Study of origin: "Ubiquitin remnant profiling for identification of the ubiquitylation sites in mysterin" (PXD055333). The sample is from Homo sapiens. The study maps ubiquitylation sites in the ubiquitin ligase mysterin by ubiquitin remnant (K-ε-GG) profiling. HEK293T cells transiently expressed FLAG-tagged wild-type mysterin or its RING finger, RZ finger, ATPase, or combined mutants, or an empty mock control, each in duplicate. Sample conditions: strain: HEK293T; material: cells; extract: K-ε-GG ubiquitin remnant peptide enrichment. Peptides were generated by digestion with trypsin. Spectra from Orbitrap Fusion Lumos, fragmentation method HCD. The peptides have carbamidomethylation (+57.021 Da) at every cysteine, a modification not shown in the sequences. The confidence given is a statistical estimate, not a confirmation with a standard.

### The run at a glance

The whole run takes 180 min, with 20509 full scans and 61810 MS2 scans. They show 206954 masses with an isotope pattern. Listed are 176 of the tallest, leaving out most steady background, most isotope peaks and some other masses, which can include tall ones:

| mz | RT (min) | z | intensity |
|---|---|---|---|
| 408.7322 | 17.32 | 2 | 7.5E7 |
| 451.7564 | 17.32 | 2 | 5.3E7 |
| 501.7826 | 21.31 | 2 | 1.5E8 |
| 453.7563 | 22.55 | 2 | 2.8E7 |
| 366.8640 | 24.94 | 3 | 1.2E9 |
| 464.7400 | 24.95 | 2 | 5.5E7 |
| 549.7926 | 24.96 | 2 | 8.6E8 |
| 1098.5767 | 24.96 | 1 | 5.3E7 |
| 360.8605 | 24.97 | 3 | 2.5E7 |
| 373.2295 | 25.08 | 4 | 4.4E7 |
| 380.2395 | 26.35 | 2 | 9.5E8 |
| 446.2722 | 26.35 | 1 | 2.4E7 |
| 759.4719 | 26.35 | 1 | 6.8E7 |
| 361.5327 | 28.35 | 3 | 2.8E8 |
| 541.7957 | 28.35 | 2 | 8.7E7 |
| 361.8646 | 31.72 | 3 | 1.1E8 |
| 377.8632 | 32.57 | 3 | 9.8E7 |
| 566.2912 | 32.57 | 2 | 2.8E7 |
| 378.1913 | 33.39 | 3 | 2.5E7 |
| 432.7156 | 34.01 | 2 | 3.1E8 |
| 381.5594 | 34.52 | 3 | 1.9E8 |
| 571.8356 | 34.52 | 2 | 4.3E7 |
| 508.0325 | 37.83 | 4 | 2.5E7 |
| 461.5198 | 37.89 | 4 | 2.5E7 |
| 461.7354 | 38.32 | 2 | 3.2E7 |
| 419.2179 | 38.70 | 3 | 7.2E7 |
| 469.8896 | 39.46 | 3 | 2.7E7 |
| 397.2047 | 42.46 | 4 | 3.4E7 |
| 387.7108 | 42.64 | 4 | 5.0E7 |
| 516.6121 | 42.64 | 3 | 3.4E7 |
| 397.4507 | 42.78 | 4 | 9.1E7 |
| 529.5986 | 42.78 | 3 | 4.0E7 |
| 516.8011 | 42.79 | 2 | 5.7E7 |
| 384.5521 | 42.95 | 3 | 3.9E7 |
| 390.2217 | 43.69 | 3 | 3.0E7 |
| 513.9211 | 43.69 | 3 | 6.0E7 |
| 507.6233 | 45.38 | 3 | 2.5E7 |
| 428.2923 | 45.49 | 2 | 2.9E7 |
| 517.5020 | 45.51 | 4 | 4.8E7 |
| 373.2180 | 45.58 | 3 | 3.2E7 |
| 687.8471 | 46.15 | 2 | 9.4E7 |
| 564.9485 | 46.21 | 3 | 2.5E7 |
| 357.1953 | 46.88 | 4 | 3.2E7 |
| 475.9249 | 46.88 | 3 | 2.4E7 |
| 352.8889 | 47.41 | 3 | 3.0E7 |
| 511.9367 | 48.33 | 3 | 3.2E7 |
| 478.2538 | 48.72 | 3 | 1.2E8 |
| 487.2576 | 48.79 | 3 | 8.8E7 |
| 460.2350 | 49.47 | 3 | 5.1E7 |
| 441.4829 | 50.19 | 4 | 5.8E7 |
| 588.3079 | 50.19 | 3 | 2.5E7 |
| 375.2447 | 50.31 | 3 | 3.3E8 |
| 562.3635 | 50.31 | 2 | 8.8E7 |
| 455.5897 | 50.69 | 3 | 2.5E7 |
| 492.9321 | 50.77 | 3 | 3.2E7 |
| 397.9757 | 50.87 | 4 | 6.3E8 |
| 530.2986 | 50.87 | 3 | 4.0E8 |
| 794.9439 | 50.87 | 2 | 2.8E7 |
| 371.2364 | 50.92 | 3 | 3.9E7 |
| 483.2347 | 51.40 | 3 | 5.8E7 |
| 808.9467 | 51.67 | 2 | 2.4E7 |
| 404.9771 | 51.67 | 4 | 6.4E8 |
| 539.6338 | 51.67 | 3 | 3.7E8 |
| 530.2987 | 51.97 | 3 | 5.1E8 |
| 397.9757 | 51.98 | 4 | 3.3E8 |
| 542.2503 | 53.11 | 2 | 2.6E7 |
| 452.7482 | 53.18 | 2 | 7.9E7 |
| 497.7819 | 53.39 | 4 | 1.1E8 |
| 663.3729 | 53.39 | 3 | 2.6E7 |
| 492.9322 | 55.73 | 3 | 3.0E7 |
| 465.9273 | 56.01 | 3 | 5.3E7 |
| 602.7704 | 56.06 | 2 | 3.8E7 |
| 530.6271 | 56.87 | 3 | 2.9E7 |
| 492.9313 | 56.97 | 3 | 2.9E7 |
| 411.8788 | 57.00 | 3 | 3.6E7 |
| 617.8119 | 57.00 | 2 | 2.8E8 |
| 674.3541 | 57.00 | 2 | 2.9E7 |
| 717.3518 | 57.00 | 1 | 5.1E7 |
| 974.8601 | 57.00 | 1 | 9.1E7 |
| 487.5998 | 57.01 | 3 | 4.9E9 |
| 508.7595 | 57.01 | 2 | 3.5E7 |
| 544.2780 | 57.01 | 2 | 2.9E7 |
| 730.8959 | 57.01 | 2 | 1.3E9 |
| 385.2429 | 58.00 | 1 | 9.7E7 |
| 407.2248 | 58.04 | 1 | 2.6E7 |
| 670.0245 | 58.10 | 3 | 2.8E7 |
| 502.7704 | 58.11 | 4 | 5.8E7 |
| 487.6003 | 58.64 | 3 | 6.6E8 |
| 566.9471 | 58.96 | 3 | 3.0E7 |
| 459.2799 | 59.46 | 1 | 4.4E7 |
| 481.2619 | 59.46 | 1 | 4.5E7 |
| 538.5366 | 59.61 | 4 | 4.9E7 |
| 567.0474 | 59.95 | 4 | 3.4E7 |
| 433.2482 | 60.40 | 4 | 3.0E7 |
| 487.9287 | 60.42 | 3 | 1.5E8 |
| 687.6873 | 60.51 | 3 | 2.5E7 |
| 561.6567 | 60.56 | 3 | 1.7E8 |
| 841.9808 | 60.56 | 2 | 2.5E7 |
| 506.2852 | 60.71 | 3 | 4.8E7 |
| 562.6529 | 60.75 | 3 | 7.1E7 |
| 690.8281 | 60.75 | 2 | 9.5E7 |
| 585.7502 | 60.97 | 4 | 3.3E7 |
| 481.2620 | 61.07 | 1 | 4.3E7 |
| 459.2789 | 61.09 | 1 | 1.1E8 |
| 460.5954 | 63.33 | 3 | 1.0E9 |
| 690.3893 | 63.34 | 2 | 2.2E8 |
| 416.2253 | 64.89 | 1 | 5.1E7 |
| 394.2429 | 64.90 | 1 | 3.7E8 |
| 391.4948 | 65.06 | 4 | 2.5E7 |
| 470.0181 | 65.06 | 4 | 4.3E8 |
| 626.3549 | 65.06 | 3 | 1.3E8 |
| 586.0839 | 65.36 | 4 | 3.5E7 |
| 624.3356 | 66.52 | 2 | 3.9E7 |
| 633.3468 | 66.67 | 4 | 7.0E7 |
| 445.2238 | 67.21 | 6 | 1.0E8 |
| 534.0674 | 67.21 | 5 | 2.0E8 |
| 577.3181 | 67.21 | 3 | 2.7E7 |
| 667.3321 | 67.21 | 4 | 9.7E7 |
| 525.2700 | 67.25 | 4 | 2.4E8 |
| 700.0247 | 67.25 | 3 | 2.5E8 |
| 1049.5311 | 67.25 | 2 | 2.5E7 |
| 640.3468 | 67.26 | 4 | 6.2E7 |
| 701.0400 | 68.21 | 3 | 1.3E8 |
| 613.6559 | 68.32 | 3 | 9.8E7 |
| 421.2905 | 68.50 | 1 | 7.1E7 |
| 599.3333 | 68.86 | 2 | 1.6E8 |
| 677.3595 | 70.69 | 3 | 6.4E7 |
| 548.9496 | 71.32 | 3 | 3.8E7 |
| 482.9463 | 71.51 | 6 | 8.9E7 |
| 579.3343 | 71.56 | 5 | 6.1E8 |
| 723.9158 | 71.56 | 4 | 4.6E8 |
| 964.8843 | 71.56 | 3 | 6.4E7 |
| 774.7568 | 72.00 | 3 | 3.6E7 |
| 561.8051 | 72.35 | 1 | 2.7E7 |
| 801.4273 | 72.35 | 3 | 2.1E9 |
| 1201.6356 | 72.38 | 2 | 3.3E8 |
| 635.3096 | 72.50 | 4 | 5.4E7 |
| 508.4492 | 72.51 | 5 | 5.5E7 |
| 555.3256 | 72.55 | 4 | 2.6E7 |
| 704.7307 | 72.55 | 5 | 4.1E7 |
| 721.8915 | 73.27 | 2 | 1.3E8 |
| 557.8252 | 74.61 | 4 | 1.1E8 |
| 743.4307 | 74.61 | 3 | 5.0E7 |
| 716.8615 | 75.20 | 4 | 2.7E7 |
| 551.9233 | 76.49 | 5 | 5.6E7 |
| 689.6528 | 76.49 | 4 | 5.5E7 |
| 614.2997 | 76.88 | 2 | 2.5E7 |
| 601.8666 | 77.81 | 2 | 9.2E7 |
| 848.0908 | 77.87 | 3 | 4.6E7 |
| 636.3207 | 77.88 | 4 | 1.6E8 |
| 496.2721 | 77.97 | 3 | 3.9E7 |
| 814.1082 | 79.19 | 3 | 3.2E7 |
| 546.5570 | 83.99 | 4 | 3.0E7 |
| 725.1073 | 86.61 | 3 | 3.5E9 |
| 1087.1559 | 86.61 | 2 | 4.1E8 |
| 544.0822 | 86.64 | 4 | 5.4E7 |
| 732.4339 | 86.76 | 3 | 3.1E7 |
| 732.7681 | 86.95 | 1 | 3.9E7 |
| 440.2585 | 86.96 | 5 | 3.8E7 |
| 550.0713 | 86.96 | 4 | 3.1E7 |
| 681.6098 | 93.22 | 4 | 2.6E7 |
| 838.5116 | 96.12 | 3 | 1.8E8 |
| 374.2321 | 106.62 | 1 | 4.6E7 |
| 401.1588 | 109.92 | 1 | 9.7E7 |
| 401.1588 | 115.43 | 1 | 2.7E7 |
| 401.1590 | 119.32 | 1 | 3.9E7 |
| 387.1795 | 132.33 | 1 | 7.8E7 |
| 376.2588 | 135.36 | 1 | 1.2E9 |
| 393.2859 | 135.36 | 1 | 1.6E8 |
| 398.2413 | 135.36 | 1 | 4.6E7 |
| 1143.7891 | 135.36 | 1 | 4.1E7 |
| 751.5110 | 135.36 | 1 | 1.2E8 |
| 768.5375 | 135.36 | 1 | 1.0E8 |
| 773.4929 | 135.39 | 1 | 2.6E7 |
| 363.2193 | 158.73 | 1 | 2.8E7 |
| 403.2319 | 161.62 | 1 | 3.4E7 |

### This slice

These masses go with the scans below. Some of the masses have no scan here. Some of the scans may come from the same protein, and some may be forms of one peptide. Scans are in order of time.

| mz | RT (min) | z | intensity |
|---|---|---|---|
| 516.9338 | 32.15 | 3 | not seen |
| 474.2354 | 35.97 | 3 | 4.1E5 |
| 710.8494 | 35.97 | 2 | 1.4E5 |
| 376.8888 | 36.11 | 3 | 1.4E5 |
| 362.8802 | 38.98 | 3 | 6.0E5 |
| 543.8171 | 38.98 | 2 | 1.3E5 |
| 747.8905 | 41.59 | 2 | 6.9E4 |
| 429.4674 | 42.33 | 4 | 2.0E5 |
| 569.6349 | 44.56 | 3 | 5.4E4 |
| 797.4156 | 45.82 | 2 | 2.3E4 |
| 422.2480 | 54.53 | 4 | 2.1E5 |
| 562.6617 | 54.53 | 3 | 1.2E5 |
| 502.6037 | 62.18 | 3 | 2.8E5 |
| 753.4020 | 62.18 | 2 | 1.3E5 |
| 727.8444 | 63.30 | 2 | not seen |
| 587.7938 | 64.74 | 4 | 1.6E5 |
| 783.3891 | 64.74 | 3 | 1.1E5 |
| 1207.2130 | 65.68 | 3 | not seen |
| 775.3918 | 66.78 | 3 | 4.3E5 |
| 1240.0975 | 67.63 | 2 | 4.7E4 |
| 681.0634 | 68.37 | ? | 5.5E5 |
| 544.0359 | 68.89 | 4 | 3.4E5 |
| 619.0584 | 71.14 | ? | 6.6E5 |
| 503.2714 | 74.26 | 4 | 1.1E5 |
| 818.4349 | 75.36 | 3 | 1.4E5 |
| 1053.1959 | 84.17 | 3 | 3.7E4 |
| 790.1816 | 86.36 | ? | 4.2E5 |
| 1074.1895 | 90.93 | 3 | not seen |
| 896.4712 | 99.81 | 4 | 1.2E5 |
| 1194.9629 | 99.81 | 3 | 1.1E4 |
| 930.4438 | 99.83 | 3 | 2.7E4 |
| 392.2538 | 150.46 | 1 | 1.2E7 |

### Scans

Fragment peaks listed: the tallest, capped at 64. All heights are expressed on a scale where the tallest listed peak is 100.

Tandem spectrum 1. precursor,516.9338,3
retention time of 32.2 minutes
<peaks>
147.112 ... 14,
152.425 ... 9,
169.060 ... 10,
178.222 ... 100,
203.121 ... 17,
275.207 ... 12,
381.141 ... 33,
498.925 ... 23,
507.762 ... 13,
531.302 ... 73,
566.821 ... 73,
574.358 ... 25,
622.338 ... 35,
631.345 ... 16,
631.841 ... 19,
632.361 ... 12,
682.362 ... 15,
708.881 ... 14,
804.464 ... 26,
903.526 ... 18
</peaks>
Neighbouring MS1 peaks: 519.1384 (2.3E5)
Interpreted peaks: [(147.112, "y_1 +K"), (275.207, "y_2 +K"), (574.358, "y_5 +GLE"), (903.526, "y_7 +SK[GG]"), (531.302, "y_9^2 +SA"), (566.821, "y_10^2 +A"), (631.345, "y_11^2 +E"), (622.338, "y_11-18^2"), (169.060, "b_2-18"), (631.841, "y_11^2 13C")]
Likeliest peptide: EGTEASASK[GG]GLEKK, probability 0.99
Protein: Signal peptide peptidase (HM13, Q8TCT9)

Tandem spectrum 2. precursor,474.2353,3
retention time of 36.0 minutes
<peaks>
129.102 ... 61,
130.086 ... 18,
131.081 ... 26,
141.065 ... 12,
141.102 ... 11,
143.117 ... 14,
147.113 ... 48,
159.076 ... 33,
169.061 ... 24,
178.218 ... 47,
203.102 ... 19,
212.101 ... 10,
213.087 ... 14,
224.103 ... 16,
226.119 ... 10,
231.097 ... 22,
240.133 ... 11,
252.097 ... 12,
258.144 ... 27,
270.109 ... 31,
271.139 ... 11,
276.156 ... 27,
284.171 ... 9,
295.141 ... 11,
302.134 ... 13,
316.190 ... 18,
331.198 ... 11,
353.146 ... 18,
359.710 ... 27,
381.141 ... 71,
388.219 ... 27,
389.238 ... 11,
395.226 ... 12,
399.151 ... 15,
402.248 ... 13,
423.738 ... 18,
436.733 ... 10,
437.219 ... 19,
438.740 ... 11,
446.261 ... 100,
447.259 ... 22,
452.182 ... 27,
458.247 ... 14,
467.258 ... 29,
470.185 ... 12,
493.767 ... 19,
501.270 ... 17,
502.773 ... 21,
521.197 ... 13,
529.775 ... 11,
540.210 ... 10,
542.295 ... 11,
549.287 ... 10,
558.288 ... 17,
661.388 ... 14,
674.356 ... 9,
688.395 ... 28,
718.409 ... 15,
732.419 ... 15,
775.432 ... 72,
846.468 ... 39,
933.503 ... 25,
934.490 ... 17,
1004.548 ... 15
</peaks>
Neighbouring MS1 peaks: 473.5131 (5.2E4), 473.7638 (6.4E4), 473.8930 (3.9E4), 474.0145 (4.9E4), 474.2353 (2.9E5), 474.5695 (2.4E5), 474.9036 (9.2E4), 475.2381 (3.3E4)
Compared with scan 1, this peptide measures about 128.10 Da lighter. Recurring here: scan 1's y_1. Moved by the same mass, divided by the ion's charge: that scan's y_5 to 446.261 (y_4 here), y_7 to 775.432 (y_6 here), y_9^2 to 467.258 (y_8^2 here), y_10^2 to 502.773 (y_9^2 here).
Interpreted peaks: [(147.113, "y_1 +K"), (276.156, "y_2 +E"), (389.238, "y_3 +L"), (446.261, "y_4 +G"), (688.395, "y_5 +K[GG]"), (775.432, "y_6 +S"), (388.219, "y_6^2"), (846.468, "y_7 +A"), (423.738, "y_7^2"), (933.503, "y_8 +S"), (467.258, "y_8^2"), (502.773, "y_9^2 +A"), (129.102, "y_1-18"), (130.086, "y_1-17"), (258.144, "y_2-18"), (458.247, "y_8-18^2"), (493.767, "y_9-18^2"), (558.288, "y_10-18^2"), (169.061, "b_2-18"), (270.109, "b_3-18"), (399.151, "b_4-18"), (470.185, "b_5-18"), (159.076, "a_2"), (203.102, "int TE-28"), (213.087, "int TE-18"), (231.097, "int TE"), (302.134, "int TEA"), (542.295, "int K[GG]GLE")]
Likeliest peptide: EGTEASASK[GG]GLEK, probability 0.99
Protein: Signal peptide peptidase (HM13, Q8TCT9)

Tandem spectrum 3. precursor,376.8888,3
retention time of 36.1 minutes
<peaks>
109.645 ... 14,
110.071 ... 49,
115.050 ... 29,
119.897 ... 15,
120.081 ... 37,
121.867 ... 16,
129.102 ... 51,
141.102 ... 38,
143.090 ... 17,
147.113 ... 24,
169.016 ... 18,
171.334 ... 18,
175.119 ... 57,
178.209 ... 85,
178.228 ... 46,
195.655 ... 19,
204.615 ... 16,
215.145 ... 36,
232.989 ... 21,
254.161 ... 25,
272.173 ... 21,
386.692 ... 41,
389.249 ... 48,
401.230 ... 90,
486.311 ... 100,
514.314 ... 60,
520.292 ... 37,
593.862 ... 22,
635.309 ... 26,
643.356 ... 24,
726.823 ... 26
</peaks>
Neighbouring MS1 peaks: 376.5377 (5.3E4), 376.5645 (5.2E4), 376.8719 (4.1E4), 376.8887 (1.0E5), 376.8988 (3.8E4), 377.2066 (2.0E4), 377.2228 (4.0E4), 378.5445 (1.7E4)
Interpreted peaks: [(147.113, "y_1 +K"), (389.249, "y_2 +K[GG]"), (254.161, "b_2 +RP"), (401.230, "b_3 +F"), (514.314, "b_4 +L"), (643.356, "b_5 +E"), (129.102, "y_1-18"), (120.081, "F immonium")]
Likeliest peptide: RPFLEPK[GG]K, probability 0.99
Protein: General transcription factor II-I (GTF2I, P78347)

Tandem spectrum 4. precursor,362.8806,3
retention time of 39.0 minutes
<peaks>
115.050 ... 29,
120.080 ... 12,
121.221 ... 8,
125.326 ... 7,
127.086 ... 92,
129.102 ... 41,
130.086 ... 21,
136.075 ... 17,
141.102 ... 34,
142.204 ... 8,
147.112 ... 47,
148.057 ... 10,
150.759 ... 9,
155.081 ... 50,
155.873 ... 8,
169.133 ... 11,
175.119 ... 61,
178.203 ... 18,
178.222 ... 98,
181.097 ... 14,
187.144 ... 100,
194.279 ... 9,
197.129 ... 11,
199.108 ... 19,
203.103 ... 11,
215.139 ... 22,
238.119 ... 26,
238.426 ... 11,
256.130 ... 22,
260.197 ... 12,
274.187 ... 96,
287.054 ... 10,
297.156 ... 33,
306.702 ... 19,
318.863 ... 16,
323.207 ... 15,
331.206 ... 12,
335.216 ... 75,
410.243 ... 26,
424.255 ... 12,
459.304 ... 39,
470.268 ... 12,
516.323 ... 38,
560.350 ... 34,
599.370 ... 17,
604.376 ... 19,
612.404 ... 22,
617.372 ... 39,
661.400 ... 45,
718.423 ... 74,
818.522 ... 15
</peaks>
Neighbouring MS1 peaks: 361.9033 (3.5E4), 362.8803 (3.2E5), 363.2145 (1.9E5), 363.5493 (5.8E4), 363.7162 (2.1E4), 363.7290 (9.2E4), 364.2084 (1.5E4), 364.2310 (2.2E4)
Interpreted peaks: [(175.119, "y_1 +R"), (274.187, "y_2 +V"), (516.323, "y_3 +K[GG]"), (617.372, "y_4 +T"), (718.423, "y_5 +T"), (155.081, "b_2 +GP"), (256.130, "b_3 +T"), (470.268, "b_5 +LT"), (599.370, "y_4-18"), (238.119, "b_3-18"), (127.086, "a_2")]
Likeliest peptide: GPTLTTK[GG]VR, probability 0.99
Protein: Probable phospholipid-transporting ATPase IIA (ATP9A, O75110)

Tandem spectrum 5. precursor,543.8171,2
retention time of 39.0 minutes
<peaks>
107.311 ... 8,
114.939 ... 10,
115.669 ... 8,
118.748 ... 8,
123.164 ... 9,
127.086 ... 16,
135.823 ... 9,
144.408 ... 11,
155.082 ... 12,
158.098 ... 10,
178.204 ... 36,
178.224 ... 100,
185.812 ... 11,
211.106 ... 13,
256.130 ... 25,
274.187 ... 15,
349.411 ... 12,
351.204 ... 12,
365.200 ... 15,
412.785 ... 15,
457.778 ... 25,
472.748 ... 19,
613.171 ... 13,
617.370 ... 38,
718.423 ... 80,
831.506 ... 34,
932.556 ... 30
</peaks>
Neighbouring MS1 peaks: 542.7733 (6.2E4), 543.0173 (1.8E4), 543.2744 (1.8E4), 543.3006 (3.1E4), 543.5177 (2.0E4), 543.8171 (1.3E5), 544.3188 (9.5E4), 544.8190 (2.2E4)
The same neutral mass as scan 4, in a different charge state and at about the same time. The peaks in common include that scan's b_2, b_3, y_2, y_4 and y_5.
Interpreted peaks: [(274.187, "y_2 +VR"), (617.370, "y_4 +TK[GG]"), (718.423, "y_5 +T"), (831.506, "y_6 +L"), (932.556, "y_7 +T"), (155.082, "b_2 +GP"), (256.130, "b_3 +T"), (457.778, "y_7-18^2"), (351.204, "b_4-18"), (127.086, "a_2")]
Likeliest peptide: GPTLTTK[GG]VR, probability 0.99
Protein: Probable phospholipid-transporting ATPase IIA (ATP9A, O75110)

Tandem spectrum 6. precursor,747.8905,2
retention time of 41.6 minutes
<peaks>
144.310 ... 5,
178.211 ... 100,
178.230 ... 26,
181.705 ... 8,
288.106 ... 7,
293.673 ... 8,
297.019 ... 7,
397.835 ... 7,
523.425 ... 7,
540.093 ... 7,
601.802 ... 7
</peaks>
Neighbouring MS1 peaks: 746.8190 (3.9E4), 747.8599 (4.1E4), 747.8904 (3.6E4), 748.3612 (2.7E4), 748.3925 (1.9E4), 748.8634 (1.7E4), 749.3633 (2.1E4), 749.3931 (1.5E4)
Interpreted peaks: no assignments
Likeliest peptide: unknown

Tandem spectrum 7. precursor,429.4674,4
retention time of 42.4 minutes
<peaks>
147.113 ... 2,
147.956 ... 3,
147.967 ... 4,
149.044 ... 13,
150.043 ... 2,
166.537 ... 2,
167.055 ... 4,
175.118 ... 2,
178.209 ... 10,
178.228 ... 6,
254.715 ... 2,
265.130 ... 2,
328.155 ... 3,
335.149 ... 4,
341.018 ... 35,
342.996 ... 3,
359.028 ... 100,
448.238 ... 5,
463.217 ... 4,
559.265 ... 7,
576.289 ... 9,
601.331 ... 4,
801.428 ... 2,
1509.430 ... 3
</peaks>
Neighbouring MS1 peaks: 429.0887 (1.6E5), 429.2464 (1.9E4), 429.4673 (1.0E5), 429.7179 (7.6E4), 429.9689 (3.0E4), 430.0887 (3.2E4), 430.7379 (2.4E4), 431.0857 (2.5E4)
Interpreted peaks: [(175.118, "y_1 +R"), (335.149, "y_2 +C"), (576.289, "y_4 +QL"), (463.217, "b_7^2"), (559.265, "y_4-17")]
Likeliest peptide: TGK[GG]CHVQTIQLCR, probability 0.90
Protein: Pescadillo homolog (PES1, O00541)

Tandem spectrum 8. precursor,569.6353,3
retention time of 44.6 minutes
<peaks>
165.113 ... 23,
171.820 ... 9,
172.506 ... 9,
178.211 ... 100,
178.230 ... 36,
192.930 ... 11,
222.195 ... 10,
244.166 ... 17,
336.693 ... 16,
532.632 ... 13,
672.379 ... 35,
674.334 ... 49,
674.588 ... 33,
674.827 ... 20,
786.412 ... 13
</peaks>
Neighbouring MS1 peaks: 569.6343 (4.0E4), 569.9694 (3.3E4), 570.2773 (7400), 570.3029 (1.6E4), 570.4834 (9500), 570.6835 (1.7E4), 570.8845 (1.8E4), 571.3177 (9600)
Interpreted peaks: [(244.166, "y_2 +PK"), (672.379, "y_6"), (336.693, "y_6^2"), (786.412, "y_7 +N")]
Likeliest peptide: KSNVSYK[GG]NPSLMPK, probability 0.40; K[GG]SNVSYKNPSLMPK, probability 0.20
Localization is not certain.
Protein: FACT complex subunit SPT16 (SUPT16H, Q9Y5B9), if the peptide is right

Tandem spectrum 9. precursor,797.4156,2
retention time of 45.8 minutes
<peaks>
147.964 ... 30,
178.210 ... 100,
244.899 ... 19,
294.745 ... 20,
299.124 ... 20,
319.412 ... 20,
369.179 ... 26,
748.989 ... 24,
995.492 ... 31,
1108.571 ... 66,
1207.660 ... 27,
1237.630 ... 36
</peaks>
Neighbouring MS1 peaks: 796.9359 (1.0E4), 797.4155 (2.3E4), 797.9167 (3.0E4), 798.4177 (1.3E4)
Interpreted peaks: [(995.492, "y_7"), (1108.571, "y_8 +I"), (1207.660, "y_9 +V"), (369.179, "b_4-18")]
Likeliest peptide: EGSLVINSK[GG]NQYK, probability 0.80; EGSLVINSKNQYK[GG], probability 0.05
Localization is not certain.
Protein: FACT complex subunit SPT16 (SUPT16H, Q9Y5B9)

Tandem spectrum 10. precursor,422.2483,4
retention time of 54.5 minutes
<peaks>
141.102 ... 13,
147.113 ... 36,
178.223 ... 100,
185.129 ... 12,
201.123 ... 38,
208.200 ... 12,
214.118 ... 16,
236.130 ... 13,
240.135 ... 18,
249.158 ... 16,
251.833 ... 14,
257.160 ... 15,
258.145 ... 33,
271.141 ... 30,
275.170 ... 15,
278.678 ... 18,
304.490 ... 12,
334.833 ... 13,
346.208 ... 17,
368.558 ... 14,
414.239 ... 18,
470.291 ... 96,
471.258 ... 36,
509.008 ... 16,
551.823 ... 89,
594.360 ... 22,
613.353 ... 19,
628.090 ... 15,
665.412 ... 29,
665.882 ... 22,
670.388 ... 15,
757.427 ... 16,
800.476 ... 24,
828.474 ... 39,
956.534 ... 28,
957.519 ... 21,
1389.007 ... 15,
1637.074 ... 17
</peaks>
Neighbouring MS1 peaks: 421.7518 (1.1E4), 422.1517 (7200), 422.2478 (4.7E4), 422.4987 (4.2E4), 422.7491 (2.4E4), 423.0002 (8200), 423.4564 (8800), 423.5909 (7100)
Interpreted peaks: [(147.113, "y_1 +K"), (275.170, "y_2 +Q"), (346.208, "y_3 +A"), (670.388, "y_6 +PNI"), (470.291, "y_8^2 +IR"), (551.823, "y_9^2 +Y"), (665.882, "y_11^2 +DL"), (471.258, "b_3 +LK[GG]D"), (236.130, "b_3^2"), (257.160, "y_2-18"), (258.145, "y_2-17")]
Likeliest peptide: LK[GG]DLYIRPNIAQK, probability 0.99
Protein: FACT complex subunit SPT16 (SUPT16H, Q9Y5B9)

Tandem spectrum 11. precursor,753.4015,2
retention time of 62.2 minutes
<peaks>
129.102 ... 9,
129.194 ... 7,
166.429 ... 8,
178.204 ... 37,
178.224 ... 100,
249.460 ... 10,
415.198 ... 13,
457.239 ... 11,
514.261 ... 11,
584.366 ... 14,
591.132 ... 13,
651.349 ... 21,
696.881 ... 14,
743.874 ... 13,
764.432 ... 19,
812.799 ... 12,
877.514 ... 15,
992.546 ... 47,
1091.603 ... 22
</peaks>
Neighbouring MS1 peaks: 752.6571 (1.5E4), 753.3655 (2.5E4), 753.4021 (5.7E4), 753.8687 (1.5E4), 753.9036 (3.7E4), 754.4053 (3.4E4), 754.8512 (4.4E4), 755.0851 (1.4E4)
Interpreted peaks: [(651.349, "y_5"), (764.432, "y_6 +L"), (877.514, "y_7 +I"), (992.546, "y_8 +D"), (1091.603, "y_9 +V"), (415.198, "b_3 +GDK[GG]"), (514.261, "b_4 +V"), (129.102, "y_1-18"), (457.239, "int DK[GG]V")]
Likeliest peptide: GDK[GG]VDILYNNIK, probability 0.90
Protein: FACT complex subunit SPT16 (SUPT16H, Q9Y5B9)

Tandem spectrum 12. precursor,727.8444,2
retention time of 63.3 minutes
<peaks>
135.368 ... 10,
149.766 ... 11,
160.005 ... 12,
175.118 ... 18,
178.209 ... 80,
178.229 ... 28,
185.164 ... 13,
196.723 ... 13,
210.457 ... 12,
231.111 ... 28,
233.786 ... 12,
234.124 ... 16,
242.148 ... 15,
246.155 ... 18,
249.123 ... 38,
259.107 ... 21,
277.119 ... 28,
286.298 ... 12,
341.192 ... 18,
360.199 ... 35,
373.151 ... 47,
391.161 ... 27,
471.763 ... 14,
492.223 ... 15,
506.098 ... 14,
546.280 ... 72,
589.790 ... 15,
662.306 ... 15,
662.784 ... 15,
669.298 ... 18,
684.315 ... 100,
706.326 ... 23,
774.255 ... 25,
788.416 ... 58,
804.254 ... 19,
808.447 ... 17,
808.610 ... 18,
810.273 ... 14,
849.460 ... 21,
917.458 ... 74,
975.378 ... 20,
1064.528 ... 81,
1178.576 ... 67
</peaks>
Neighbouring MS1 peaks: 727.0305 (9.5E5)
Interpreted peaks: [(175.118, "y_1 +R"), (246.155, "y_2 +A"), (360.199, "y_3 +N"), (546.280, "y_4 +W"), (788.416, "y_5 +K[GG]"), (917.458, "y_6 +E"), (1064.528, "y_7 +F"), (1178.576, "y_8 +N"), (589.790, "y_8^2"), (277.119, "b_2 +EF"), (391.161, "b_3 +N"), (259.107, "b_2-18"), (373.151, "b_3-18"), (249.123, "a_2")]
Likeliest peptide: EFNFEK[GG]WNAR, probability 0.99
Protein: General transcription factor II-I (GTF2I, P78347)

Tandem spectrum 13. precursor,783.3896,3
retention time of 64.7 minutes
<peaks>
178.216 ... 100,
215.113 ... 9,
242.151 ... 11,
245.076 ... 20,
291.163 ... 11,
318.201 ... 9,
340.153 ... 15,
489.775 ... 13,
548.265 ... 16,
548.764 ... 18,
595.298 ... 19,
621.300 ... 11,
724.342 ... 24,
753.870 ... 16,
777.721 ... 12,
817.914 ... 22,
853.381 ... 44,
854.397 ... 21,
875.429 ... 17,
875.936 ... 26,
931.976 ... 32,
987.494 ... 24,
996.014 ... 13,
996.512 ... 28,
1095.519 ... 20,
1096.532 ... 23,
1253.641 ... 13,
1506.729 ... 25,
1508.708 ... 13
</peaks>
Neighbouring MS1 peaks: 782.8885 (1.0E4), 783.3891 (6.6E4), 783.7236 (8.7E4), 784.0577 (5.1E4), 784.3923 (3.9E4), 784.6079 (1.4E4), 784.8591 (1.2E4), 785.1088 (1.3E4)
Interpreted peaks: [(595.298, "y_4"), (724.342, "y_5 +E"), (853.381, "y_6 +E"), (1095.519, "y_7 +K[GG]"), (548.265, "y_7^2"), (1506.729, "y_12"), (753.870, "y_12^2"), (817.914, "y_13^2 +K"), (875.429, "y_14^2 +D"), (931.976, "y_15^2 +L"), (996.014, "y_16^2 +Q"), (245.076, "b_2 +ED"), (1253.641, "b_12"), (987.494, "y_16-17^2"), (340.153, "b_3-18"), (777.721, "precursor-17^3"), (242.151, "int LQ"), (548.764, "y_7^2 13C"), (875.936, "y_14^2 13C"), (996.512, "y_16^2 13C")]
Likeliest peptide: EDLQLDKPASGVK[GG]EEWYAR, probability 0.99
Protein: General transcription factor II-I (GTF2I, P78347)

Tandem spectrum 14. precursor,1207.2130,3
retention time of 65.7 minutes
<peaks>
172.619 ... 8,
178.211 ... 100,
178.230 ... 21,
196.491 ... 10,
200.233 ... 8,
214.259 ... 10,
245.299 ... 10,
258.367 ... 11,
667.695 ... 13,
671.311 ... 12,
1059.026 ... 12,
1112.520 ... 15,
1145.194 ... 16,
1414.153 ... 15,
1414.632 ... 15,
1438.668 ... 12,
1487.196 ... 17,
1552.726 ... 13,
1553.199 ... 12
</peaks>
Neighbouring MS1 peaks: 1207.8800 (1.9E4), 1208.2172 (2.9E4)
Interpreted peaks: [(1438.668, "y_13"), (1059.026, "y_20^2"), (1487.196, "y_27^2"), (1552.726, "y_28^2 +M"), (1145.194, "y_31^3 +VTE")]
Likeliest peptide: GEVTEMFSYEESNPKDPAAVTESK[GG]EGTEASASK, probability 0.50; GEVTEMFSYEESNPKDPAAVTESKEGTEASASK[GG], probability 0.05
Localization is not certain.
Protein: Signal peptide peptidase (HM13, Q8TCT9), if the peptide is right

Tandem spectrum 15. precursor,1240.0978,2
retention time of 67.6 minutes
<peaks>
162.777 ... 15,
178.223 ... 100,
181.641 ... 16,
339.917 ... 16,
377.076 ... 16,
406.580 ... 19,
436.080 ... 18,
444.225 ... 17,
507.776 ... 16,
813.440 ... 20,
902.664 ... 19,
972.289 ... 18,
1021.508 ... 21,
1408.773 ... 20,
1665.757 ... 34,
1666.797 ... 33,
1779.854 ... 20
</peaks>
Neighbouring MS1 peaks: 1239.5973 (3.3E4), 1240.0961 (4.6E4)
Interpreted peaks: [(1666.797, "y_14"), (1779.854, "y_15 +I"), (813.440, "b_7")]
Likeliest peptide: RMLDPSIKGTFHWSGNEQM[Oxidation]TK, probability 0.50; RM[Oxidation]LDPSIKGTFHWSGNEQMTK, probability 0.05
Localization is not certain.
Protein: Methionine adenosyltransferase 2 subunit beta (MAT2B, Q9NZL9), if the peptide is right

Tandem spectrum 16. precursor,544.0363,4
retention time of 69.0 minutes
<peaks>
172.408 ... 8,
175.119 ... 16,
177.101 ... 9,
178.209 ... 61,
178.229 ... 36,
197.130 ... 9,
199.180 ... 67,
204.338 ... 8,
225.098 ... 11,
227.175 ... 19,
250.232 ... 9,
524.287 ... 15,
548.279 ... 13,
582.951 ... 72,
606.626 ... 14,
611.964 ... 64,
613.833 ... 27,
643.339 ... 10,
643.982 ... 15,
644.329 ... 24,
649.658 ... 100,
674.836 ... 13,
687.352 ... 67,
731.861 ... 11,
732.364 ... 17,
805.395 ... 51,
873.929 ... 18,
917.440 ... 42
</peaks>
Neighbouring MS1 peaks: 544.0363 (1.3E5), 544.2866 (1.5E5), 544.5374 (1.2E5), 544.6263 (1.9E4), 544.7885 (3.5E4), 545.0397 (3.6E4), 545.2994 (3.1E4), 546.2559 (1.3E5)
Interpreted peaks: [(175.119, "y_1 +R"), (548.279, "y_4 +LME"), (524.287, "y_7^2 +K[GG]EK"), (674.836, "y_9^2 +WD"), (731.861, "y_10^2 +N"), (805.395, "y_11^2 +F"), (873.929, "y_12^2 +H"), (582.951, "y_12^3"), (917.440, "y_13^2 +S"), (611.964, "y_13^3"), (649.658, "y_14^3 +L"), (687.352, "y_15^3 +L"), (227.175, "b_2 +IL"), (199.180, "a_2"), (225.098, "int SH"), (732.364, "y_10^2 13C")]
Likeliest peptide: ILLSHFNWDK[GG]EKLMER, probability 0.65; ILLSHFNWDKEK[GG]LMER, probability 0.35
Localization is not certain.
Protein: E3 ubiquitin-protein ligase ARIH1 (ARIH1, Q9Y4X5)

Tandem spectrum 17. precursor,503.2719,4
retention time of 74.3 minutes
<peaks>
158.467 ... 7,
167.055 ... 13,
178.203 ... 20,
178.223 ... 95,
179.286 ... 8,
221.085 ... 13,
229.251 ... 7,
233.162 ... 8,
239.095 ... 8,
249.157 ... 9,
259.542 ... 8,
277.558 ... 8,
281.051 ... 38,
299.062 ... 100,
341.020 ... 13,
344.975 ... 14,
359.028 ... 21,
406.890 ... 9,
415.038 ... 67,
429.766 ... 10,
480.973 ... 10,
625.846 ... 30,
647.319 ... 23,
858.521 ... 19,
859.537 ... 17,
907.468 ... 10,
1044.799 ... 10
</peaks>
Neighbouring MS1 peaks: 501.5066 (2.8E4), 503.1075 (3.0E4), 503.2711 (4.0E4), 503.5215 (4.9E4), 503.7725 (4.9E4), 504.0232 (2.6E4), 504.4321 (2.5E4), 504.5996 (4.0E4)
Interpreted peaks: [(858.521, "y_7"), (429.766, "y_7^2"), (625.846, "y_11^2"), (647.319, "b_5")]
Likeliest peptide: K[GG]FGEAIGMGFPVKVPYR, probability 0.60
Protein: General transcription factor II-I (GTF2I, P78347), if the peptide is right

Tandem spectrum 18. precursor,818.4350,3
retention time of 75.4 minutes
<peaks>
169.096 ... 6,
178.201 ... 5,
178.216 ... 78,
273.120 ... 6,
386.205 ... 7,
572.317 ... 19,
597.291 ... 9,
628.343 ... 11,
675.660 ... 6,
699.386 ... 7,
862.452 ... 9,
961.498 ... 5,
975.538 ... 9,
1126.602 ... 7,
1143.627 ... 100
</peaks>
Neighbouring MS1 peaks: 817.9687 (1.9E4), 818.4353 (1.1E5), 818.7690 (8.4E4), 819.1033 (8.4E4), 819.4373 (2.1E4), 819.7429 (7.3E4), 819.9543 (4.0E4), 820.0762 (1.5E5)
Interpreted peaks: [(862.452, "y_7"), (975.538, "y_8 +L"), (1143.627, "y_10 +PA"), (572.317, "y_10^2"), (273.120, "b_3 +ASN"), (386.205, "b_4 +I"), (628.343, "b_5 +K[GG]"), (699.386, "b_6 +A"), (1126.602, "y_10-17"), (169.096, "int AP")]
Likeliest peptide: ASNIK[GG]APGEQTVPALNLQNAFR, probability 0.90
Protein: FACT complex subunit SPT16 (SUPT16H, Q9Y5B9)

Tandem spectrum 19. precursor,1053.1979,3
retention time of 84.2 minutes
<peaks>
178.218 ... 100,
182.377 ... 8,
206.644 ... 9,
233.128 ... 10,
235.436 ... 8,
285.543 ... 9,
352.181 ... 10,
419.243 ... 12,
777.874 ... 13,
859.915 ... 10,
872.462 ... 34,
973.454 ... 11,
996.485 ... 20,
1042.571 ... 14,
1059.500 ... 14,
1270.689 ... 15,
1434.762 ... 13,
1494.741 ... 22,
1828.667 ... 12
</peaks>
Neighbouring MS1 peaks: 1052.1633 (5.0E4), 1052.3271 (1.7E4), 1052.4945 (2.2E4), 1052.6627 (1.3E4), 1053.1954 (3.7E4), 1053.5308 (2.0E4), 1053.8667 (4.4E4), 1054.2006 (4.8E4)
Interpreted peaks: [(419.243, "y_3 +PFR"), (872.462, "y_7"), (1042.571, "y_9 +GL"), (1270.689, "y_11 +VE"), (996.485, "y_17-18^2")]
Likeliest peptide: AVPYQK[GG]FEAHPNDLYVEGLPENIPFR, probability 0.60
Protein: General transcription factor II-I (GTF2I, P78347), if the peptide is right

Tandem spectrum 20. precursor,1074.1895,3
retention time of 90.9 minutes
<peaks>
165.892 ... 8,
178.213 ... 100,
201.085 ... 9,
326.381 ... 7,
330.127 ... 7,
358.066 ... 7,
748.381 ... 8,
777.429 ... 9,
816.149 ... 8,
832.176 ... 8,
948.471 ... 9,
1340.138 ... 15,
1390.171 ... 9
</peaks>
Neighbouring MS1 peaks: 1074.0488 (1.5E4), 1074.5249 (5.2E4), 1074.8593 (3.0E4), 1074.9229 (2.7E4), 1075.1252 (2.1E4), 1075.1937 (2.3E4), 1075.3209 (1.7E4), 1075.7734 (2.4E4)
Interpreted peaks: [(777.429, "y_6"), (1340.138, "y_21^2"), (201.085, "b_2 +AE"), (330.127, "b_3 +E")]
Likeliest peptide: AEELVGQEVLYK[GG]LTSENCEHFVNELR, probability 0.60
Protein: Phospholipase A and acyltransferase 3 (PLAAT3, P53816), if the peptide is right

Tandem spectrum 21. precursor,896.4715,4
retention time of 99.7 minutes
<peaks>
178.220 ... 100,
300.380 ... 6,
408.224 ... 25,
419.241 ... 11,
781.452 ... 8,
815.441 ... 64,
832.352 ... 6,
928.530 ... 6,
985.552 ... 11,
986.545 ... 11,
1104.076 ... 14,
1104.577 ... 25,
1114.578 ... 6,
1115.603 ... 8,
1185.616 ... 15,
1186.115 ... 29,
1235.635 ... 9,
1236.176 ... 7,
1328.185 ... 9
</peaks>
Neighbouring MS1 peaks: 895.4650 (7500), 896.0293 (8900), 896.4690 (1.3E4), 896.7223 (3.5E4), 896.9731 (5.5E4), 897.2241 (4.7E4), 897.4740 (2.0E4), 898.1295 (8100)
Interpreted peaks: [(419.241, "y_3 +PFR"), (815.441, "y_7"), (408.224, "y_7^2"), (928.530, "y_8 +L"), (985.552, "y_9 +G"), (1114.578, "y_10 +E"), (781.452, "b_7"), (1104.076, "b_19^2"), (1185.616, "b_20^2 +Y"), (1328.185, "b_23^2 +VEG"), (1104.577, "b_19^2 13C"), (1186.115, "b_20^2 13C")]
Likeliest peptide: AK[GG]GPVTIPYPLFQSHVEDLYVEGLPEGIPFR, probability 0.90
Protein: General transcription factor II-I (GTF2I, P78347)

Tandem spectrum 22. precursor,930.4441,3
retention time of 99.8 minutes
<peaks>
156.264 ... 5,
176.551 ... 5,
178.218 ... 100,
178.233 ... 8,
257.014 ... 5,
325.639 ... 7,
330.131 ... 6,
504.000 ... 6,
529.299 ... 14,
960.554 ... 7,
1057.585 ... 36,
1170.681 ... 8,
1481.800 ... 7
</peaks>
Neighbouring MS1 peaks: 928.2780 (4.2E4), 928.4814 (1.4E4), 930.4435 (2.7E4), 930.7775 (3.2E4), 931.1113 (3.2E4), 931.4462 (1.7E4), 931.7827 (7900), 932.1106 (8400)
Interpreted peaks: [(960.554, "y_7"), (1057.585, "y_8 +P"), (529.299, "y_8^2"), (1170.681, "y_9 +L")]
Likeliest peptide: GMMDEEGNQFVAYFLPVEETLK[GG]K, probability 0.50; GMMDEEGNQFVAYFLPVEETLKK[GG], probability 0.10
Localization is not certain.
Protein: RNA polymerase II-associated factor 1 homolog (PAF1, Q8N7H5), if the peptide is right

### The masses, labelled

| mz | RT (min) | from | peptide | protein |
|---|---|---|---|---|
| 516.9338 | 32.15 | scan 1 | EGTEASASK[GG]GLEKK | HM13 |
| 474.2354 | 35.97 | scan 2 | EGTEASASK[GG]GLEK | HM13 |
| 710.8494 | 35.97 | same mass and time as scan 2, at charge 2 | EGTEASASK[GG]GLEK | HM13 |
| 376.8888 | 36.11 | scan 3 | RPFLEPK[GG]K | GTF2I |
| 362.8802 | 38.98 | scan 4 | GPTLTTK[GG]VR | ATP9A |
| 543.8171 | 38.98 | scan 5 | GPTLTTK[GG]VR | ATP9A |
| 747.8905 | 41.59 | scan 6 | unassigned | - |
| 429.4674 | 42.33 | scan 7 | TGK[GG]CHVQTIQLCR | PES1 |
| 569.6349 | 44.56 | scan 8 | KSNVSYK[GG]NPSLMPK (only a guess) | SUPT16H, if the peptide is right |
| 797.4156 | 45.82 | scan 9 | EGSLVINSK[GG]NQYK (site uncertain) | SUPT16H |
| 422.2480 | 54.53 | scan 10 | LK[GG]DLYIRPNIAQK | SUPT16H |
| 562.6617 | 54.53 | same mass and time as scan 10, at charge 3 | LK[GG]DLYIRPNIAQK | SUPT16H |
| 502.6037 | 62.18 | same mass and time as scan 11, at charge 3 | GDK[GG]VDILYNNIK | SUPT16H |
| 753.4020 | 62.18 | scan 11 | GDK[GG]VDILYNNIK | SUPT16H |
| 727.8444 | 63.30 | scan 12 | EFNFEK[GG]WNAR | GTF2I |
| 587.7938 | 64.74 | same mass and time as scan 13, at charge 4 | EDLQLDKPASGVK[GG]EEWYAR | GTF2I |
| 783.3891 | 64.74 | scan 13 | EDLQLDKPASGVK[GG]EEWYAR | GTF2I |
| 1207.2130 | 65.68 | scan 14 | GEVTEMFSYEESNPKDPAAVTESK[GG]EGTEASASK (only a guess) | HM13, if the peptide is right |
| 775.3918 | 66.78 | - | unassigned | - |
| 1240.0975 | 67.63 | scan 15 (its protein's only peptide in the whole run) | RMLDPSIKGTFHWSGNEQM[Oxidation]TK (uncertain) | MAT2B, if the peptide is right (rests on one peptide) |
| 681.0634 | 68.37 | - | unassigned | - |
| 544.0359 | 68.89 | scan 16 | ILLSHFNWDK[GG]EKLMER (site uncertain) | ARIH1 |
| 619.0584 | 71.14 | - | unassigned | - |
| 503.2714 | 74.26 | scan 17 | K[GG]FGEAIGMGFPVKVPYR (uncertain) | GTF2I, if the peptide is right |
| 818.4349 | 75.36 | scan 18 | ASNIK[GG]APGEQTVPALNLQNAFR | SUPT16H |
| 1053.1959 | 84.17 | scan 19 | AVPYQK[GG]FEAHPNDLYVEGLPENIPFR (uncertain) | GTF2I, if the peptide is right |
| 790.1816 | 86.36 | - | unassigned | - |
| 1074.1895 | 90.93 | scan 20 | AEELVGQEVLYK[GG]LTSENCEHFVNELR (uncertain) | PLAAT3, if the peptide is right |
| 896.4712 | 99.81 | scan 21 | AK[GG]GPVTIPYPLFQSHVEDLYVEGLPEGIPFR | GTF2I |
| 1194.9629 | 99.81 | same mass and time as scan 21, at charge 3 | AK[GG]GPVTIPYPLFQSHVEDLYVEGLPEGIPFR | GTF2I |
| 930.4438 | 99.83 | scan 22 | GMMDEEGNQFVAYFLPVEETLK[GG]K (uncertain) | PAF1, if the peptide is right |
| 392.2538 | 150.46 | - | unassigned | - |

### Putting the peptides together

- Scans 1 and 2: 2 peptides of Signal peptide peptidase (HM13, Q8TCT9). These scans cover residues 362-375 of its 377 residues. Scan 14 may belong here too.
- Scans 3, 12, 13 and 21: 4 peptides of General transcription factor II-I (GTF2I, P78347). These scans cover residues 186-193, 348-357, 379-409 and 444-462 of its 998 residues. Scans 17 and 19 may belong here too.
- Scans 9, 10, 11 and 18: 4 peptides of FACT complex subunit SPT16 (SUPT16H, Q9Y5B9). These scans cover residues 358-370, 602-623, 662-674 and 694-705 of its 1047 residues. Scan 8 may belong here too.